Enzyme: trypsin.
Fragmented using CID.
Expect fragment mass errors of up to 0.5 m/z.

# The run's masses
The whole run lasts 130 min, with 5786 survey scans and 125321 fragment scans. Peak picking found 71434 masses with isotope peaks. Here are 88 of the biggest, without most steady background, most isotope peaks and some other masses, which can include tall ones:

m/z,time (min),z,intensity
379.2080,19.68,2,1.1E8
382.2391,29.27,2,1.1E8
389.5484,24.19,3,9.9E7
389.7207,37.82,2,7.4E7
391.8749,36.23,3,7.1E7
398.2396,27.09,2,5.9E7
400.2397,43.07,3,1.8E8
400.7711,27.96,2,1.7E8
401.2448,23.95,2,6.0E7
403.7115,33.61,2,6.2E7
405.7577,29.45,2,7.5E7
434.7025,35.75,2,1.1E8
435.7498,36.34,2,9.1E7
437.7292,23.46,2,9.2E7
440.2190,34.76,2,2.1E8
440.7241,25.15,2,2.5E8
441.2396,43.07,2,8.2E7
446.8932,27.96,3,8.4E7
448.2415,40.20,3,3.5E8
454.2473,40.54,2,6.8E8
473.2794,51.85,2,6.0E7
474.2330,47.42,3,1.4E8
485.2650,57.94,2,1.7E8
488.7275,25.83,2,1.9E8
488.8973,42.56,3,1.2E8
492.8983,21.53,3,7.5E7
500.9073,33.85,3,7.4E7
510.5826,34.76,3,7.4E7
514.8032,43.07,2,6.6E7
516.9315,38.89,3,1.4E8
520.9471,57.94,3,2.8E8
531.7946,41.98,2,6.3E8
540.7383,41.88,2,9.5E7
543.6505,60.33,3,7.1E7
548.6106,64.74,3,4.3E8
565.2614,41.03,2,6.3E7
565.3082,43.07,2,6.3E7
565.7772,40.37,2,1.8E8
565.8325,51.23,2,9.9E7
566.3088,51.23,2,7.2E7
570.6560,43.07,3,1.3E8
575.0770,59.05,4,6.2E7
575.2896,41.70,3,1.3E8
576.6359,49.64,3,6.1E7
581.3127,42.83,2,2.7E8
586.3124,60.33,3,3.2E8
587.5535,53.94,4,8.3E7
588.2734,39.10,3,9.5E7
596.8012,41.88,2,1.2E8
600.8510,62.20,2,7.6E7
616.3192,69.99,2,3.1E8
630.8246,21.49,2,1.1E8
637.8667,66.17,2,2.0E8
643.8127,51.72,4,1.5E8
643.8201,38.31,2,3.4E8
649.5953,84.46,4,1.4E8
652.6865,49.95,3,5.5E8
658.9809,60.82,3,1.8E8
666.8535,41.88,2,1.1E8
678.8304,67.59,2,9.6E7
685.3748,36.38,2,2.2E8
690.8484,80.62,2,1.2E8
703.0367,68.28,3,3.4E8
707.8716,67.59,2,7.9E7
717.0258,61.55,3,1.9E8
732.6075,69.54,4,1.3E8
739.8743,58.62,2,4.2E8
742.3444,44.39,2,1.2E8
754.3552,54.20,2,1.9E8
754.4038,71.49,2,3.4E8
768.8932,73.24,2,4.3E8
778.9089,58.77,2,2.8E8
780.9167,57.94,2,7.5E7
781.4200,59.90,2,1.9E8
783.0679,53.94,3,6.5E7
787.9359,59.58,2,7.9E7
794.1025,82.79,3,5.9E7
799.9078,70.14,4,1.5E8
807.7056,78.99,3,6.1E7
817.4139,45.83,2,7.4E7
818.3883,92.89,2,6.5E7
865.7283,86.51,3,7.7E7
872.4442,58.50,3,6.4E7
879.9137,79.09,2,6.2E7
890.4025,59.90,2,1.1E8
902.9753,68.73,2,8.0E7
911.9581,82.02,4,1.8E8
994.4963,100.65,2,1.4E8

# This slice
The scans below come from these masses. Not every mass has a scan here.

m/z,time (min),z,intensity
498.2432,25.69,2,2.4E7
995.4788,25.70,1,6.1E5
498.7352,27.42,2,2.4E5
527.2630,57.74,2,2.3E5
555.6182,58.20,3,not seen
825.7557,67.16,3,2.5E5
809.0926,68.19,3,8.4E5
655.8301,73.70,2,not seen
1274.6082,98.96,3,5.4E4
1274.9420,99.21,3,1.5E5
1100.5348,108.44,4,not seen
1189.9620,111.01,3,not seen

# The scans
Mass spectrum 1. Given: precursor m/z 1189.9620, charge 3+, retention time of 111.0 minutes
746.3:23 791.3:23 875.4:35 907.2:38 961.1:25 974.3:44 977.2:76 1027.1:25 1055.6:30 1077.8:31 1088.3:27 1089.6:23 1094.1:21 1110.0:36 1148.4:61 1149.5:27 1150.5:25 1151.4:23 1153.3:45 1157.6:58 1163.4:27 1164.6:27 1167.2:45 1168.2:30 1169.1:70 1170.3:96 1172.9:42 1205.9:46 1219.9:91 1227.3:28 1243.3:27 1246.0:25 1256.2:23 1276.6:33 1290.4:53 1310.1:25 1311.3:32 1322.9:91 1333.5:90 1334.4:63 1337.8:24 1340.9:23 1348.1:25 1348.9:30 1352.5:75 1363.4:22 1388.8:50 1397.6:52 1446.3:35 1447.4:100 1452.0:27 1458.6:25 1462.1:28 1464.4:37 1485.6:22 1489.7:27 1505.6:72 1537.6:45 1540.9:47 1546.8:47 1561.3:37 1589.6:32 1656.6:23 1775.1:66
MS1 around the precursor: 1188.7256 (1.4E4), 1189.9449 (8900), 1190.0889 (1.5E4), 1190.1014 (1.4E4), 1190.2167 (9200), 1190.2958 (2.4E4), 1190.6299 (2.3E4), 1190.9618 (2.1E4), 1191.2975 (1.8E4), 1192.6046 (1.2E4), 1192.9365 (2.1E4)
Assignments: 1333.5 [y13+] | 977.2 [y9+] | 1334.4 [y13+ isotope] | 974.3 [b9+] | 875.4 [b8+] | 1276.6 [y12+] | 1589.6 [b30++] | 1163.4 [y11+] | 746.3 [b7+] | 791.3 [y7+] | 1485.6 [a14+]
Peptide candidates:
1. (pyro)-QVVDSAYEVIKLKGYTSWAIGLSVADLAESIMK (0.90)

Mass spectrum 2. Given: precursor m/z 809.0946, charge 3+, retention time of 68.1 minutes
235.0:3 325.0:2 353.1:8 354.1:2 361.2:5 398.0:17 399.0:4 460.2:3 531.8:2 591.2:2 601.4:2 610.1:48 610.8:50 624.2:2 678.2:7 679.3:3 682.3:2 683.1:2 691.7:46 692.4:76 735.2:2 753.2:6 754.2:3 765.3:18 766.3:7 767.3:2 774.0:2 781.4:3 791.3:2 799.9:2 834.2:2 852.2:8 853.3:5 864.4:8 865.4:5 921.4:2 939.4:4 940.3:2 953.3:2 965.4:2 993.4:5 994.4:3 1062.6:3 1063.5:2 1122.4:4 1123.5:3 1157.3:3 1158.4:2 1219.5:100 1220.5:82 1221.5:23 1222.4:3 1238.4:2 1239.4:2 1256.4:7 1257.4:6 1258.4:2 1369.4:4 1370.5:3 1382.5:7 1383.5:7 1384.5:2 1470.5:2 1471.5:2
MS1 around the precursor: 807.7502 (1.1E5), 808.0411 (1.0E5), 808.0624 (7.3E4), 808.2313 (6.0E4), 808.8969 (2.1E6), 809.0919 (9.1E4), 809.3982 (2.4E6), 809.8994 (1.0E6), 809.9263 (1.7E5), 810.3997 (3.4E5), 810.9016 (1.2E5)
Assignments: nothing assigned
Peptide candidates: unknown

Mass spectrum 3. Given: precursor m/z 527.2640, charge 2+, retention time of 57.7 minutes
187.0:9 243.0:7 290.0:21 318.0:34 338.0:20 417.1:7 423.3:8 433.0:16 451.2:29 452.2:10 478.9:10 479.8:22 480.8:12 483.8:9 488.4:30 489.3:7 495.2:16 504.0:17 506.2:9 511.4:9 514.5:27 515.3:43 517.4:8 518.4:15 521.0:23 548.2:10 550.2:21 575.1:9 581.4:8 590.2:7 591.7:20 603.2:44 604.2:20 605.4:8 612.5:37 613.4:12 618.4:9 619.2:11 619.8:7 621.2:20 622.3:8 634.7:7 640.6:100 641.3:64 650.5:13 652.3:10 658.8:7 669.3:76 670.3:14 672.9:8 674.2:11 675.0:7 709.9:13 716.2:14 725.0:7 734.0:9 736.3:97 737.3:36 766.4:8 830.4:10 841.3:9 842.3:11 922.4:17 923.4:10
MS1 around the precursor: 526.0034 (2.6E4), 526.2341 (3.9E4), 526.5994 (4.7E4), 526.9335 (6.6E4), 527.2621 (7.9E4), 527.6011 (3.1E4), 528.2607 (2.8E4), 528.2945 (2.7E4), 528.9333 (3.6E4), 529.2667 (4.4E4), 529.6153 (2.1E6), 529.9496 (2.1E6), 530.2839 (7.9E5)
Assignments: 736.3 [y6+] | 603.2 [b5+] | 737.3 [y6+ isotope] | 318.0 [b2+] | 451.2 [y3+] | 290.0 [a2+] | 550.2 [y4+] | 338.0 [y2+] | 621.2 [y5+] | 504.0 [b4+] | 922.4 [y7+] | 433.0 [b3+] | 518.4 [prec-H2O++] | 716.2 [b6+] | 452.2 [y3+ isotope] | 923.4 [y7+ isotope] | 575.1 [a5+] | 622.3 [y5+ isotope]
Peptide candidates:
1. MWDAVLYR (0.99)

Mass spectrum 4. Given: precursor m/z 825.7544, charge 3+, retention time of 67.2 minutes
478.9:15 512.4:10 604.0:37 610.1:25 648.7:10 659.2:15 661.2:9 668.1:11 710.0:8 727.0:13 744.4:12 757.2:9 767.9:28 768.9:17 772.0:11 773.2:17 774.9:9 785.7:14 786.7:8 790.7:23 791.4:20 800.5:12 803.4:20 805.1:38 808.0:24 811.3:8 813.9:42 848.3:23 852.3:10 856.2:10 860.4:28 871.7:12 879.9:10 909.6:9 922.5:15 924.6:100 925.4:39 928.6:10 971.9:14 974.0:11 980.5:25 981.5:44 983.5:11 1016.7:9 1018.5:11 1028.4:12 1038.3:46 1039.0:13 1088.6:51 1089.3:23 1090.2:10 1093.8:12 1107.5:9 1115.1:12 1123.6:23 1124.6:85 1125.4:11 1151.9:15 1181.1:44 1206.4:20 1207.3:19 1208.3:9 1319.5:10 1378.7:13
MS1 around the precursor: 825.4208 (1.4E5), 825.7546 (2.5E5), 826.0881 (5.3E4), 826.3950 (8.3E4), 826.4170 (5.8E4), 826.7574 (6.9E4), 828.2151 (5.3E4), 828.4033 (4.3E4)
Assignments: 924.6 [y16++ or y7+] | 1088.6 [y19++] | 1038.3 [y18++] | 1181.1 [y21++] | 981.5 [y17++] | 604.0 [y10++] | 767.9 [y13++] | 1206.4 [y10+] | 803.4 [y14++] | 1207.3 [y10+ isotope] | 922.5 [b9-H2O+] | 478.9 [y12+++] | 668.1 [y11++]
Peptide candidates:
1. LNATNIELATVQPGQNFHMFTK as its M+1 isotope (0.75)
2. LNATN(deam)IELATVQPGQNFHMFTK (0.05)

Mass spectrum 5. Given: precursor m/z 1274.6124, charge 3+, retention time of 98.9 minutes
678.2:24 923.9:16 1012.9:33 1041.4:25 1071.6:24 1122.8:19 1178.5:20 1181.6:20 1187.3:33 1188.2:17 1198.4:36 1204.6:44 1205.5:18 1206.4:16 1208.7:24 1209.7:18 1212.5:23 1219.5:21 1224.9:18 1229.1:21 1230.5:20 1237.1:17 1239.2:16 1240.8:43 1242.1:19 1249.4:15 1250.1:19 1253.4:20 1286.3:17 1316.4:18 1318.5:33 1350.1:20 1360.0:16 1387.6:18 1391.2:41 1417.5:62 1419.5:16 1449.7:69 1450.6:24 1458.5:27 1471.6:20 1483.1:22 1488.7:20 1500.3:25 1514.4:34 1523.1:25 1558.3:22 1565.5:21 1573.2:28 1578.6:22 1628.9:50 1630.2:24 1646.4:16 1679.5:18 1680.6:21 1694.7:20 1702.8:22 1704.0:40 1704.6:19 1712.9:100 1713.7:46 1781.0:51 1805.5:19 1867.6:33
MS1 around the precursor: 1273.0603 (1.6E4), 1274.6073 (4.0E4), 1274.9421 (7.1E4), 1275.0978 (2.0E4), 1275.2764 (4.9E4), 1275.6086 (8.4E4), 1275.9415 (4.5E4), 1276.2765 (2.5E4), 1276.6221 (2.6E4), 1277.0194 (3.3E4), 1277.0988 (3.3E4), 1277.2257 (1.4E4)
Assignments: 1712.9 [y30++] | 1449.7 [y12+] | 1781.0 [b31++] | 1628.9 [b28++ or b15+] | 1204.6 [y10+] | 1391.2 [b24++] | 1187.3 [b21++] | 1867.6 [y16+] | 1318.5 [y11+] | 1523.1 [b26++] | 1041.4 [y9+] | 1500.3 [y26++] | 678.2 [y6+] | 1450.6 [y12+ isotope] | 1578.6 [y13+] | 1702.8 [b29++] | 1680.6 [y14+ isotope] | 1122.8 [b20++] | 1387.6 [b13+] | 1205.5 [y10+ isotope] | 1679.5 [y14+]
Peptide candidates:
1. NPWPNVDAHSGVLLQYYGMTEMNYYTVLFGVSR (0.99)

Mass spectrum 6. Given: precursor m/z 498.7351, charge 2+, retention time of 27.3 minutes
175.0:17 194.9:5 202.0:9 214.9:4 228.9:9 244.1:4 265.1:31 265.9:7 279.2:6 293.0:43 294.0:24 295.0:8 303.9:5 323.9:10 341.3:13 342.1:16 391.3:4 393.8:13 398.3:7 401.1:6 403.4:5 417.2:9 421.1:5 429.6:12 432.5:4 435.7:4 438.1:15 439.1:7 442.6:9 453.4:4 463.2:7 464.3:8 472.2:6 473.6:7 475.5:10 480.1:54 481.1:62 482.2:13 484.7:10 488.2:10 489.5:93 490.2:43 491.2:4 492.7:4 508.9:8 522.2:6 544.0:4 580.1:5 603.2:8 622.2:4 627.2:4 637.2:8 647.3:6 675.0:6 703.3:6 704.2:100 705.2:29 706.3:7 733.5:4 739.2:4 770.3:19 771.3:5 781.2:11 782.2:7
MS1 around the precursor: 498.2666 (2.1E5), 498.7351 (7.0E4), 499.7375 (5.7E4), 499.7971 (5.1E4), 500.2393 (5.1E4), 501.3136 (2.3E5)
Assignments: 704.2 [y6+] | 489.5 [prec-H2O++] | 293.0 [b2+] | 265.1 [a2+] | 705.2 [y6+ isotope] | 175.0 [y1+] | 488.2 [y4+] | 417.2 [y3+ or y7++] | 603.2 [y5+] | 508.9 [b4+] | 580.1 [b5+]
Peptide candidates:
1. YETDAIQ(deam)R (0.99)

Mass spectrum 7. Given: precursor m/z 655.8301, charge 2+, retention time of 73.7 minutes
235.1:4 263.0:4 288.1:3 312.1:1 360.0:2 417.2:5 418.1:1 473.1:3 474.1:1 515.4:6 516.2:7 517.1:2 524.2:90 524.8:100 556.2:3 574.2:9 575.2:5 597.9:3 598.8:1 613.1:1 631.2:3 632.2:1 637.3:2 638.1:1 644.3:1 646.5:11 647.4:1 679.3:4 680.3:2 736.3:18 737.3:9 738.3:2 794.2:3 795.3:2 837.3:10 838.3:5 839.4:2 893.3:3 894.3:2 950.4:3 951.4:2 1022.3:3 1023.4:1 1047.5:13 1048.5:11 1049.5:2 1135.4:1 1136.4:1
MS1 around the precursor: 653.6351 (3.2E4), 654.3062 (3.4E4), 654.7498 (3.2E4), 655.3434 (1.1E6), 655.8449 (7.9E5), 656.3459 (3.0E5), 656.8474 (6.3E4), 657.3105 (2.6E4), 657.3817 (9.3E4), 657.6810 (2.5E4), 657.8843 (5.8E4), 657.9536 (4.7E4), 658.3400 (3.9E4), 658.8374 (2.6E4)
Assignments: 524.8 [y9++] | 736.3 [y6+] | 1047.5 [y9+] | 646.5 [prec-H2O++] | 837.3 [y7+] | 574.2 [b5+] | 737.3 [y6+ isotope] | 516.2 [y4+] | 417.2 [y3+] | 838.3 [y7+ isotope] | 679.3 [y5+] | 235.1 [a2+] | 263.0 [b2+] | 794.2 [b7+] | 288.1 [y2+] | 631.2 [b6+] | 473.1 [b4+] | 597.9 [y10++] | 950.4 [y8+] | 893.3 [b8+] | 556.2 [b5-H2O+] | 1022.3 [b9+] | 795.3 [b7+ isotope] | 951.4 [y8+ isotope] | 680.3 [y5+ isotope] | 894.3 [b8+ isotope] | 517.1 [y4+ isotope] | 418.1 [y3+ isotope] | 1023.4 [b9+ isotope] | 632.2 [b6+ isotope] | 1135.4 [b10+] | 1136.4 [b10+ isotope] | 474.1 [b4+ isotope]
Peptide candidates:
1. DFPLTGYVELR as its M+1 isotope (0.85)

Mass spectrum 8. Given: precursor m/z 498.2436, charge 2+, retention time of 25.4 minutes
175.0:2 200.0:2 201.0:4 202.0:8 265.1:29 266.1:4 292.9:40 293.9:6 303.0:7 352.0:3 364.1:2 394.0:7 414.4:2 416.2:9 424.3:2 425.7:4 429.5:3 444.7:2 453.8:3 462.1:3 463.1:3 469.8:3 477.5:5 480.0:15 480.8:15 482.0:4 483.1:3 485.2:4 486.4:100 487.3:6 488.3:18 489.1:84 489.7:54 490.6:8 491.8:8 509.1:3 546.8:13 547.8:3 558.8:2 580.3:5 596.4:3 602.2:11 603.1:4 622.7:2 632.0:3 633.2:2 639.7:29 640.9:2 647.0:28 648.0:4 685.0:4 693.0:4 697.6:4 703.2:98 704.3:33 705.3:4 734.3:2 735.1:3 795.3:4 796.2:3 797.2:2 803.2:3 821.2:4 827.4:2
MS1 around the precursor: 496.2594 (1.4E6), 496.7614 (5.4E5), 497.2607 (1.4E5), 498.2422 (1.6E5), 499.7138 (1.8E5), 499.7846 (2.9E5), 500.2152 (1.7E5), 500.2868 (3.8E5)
Compared with scan 6, the neutral mass is about 0.98 Da lighter. Recurring here: that scan's b2+, b4+ and y1+.
Assignments: 703.2 [y6+] | 489.1 [prec-H2O++] | 292.9 [b2+] | 704.3 [y6+ isotope] | 265.1 [a2+] | 602.2 [y5+] | 416.2 [y3+] | 394.0 [b3+] | 303.0 [y2+] | 821.2 [b7+] | 603.1 [y5+ isotope] | 803.2 [b7-H2O+] | 509.1 [b4+] | 175.0 [y1+]
Peptide candidates:
1. YETDAIQR (0.99)

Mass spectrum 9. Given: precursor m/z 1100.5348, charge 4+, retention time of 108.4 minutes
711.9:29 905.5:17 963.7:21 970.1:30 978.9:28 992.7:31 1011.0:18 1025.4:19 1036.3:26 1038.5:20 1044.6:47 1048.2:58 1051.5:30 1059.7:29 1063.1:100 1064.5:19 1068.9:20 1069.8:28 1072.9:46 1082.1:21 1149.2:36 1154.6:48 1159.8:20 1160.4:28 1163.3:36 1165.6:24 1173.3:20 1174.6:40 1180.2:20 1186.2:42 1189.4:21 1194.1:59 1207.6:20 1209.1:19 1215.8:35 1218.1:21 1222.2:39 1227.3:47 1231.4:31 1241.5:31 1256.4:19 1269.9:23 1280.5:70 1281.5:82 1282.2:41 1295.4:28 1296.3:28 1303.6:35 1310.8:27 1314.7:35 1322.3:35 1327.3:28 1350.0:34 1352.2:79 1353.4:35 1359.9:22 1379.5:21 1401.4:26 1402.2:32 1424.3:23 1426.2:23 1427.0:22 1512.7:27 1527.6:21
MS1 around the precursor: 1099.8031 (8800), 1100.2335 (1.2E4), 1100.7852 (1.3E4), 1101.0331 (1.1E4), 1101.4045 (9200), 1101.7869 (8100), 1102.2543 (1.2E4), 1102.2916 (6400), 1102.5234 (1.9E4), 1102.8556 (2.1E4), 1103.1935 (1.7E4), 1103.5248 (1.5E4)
Assignments: 1352.2 [y23++] | 1402.2 [y24++] | 1231.4 [y21++] | 1241.5 [b22++] | 1051.5 [b19++] | 970.1 [b18++] | 1269.9 [b23++] | 1207.6 [y33+++] | 1064.5 [a10+] | 905.5 [b17++]
Peptide candidates:
1. WRPPDQIGAAGLDGYVLEYCFEGTEDWIVANTDLIDKTK (0.85)

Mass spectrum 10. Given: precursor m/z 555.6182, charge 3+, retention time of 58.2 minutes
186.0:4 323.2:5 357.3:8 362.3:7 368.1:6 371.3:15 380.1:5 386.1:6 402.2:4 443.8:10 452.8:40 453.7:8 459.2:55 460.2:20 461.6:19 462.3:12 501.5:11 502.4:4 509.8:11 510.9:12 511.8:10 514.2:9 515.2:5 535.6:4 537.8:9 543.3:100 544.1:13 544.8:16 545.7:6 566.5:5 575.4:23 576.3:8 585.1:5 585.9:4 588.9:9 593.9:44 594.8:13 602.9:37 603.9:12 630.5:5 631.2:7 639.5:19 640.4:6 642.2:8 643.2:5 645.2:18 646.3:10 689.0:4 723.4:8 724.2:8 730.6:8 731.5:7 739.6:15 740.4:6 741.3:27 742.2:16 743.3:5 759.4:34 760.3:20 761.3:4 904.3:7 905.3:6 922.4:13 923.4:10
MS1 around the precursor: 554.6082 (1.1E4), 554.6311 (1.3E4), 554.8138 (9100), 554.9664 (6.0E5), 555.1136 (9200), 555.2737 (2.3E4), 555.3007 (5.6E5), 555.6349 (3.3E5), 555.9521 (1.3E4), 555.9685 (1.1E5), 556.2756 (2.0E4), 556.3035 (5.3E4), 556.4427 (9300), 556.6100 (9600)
Assignments: 459.2 [y5+] | 452.8 [b8++] | 602.9 [b11++] | 759.4 [b15++] | 741.3 [b7+] | 460.2 [y5+ isotope] | 645.2 [y7+] | 544.8 [b10-H2O++] | 742.2 [b7+ isotope] | 443.8 [b8-H2O++] | 514.2 [b5+] | 723.4 [b7-H2O+] | 642.2 [b6+] | 904.3 [b8+] | 368.1 [b4-H2O+] | 386.1 [b4+] | 323.2 [y7++] | 186.0 [b2+] | 402.2 [y4+]
Peptide candidates:
1. GQTVQQVYN(deam)SVGALAK as its M+1 isotope (0.65)
2. GQTVQQ(deam)VYN(deam)SVGALAK (0.15)
3. GQTVQ(deam)QVYN(deam)SVGALAK (0.10)

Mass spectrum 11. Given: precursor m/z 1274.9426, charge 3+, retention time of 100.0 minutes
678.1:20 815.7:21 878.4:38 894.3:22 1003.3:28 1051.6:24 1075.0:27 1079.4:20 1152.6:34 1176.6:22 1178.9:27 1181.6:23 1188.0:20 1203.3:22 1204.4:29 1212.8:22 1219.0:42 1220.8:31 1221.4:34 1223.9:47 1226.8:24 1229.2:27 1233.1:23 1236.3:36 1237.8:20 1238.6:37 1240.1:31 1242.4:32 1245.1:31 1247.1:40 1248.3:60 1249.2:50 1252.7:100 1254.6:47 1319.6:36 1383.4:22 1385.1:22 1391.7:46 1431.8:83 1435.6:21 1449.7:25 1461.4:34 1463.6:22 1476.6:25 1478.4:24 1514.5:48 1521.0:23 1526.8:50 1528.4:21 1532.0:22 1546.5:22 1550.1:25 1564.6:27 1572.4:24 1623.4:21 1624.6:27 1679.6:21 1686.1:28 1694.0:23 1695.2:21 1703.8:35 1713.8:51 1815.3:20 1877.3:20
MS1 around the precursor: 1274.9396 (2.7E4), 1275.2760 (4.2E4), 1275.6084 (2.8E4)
Assignments: 1252.7 [b22++] | 878.4 [y8+] | 1204.4 [y31+++ or y10+] | 1449.7 [y12+] | 1694.0 [b29-H2O++] | 894.3 [b8+] | 1463.6 [b25-H2O++] | 1679.6 [y14+]
Peptide candidates:
1. NPWPNVDAHSGVLLQYYGMTEMNYYTVLFGVSR as its M+1 isotope (0.40)
2. NPWPNVDAHSGVLLQ(deam)YYGMTEMNYYTVLFGVSR (0.05)
3. NPWPNVDAHSGVLLQYYGMTEMN(deam)YYTVLFGVSR (0.05)
4. NPWPN(deam)VDAHSGVLLQYYGMTEMNYYTVLFGVSR (0.05)

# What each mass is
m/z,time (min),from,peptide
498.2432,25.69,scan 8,YETDAIQR
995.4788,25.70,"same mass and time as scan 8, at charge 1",YETDAIQR
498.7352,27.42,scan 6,YETDAIQ(deam)R
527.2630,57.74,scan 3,MWDAVLYR
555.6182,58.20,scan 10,GQTVQQVYN(deam)SVGALAK as its M+1 isotope (modification uncertain)
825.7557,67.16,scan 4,LNATNIELATVQPGQNFHMFTK as its M+1 isotope (uncertain)
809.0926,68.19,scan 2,not assigned
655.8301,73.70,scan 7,DFPLTGYVELR as its M+1 isotope
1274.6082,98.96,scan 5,NPWPNVDAHSGVLLQYYGMTEMNYYTVLFGVSR
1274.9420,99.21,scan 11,NPWPNVDAHSGVLLQYYGMTEMNYYTVLFGVSR as its M+1 isotope (only a guess)
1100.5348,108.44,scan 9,WRPPDQIGAAGLDGYVLEYCFEGTEDWIVANTDLIDKTK
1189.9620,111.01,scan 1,(pyro)-QVVDSAYEVIKLKGYTSWAIGLSVADLAESIMK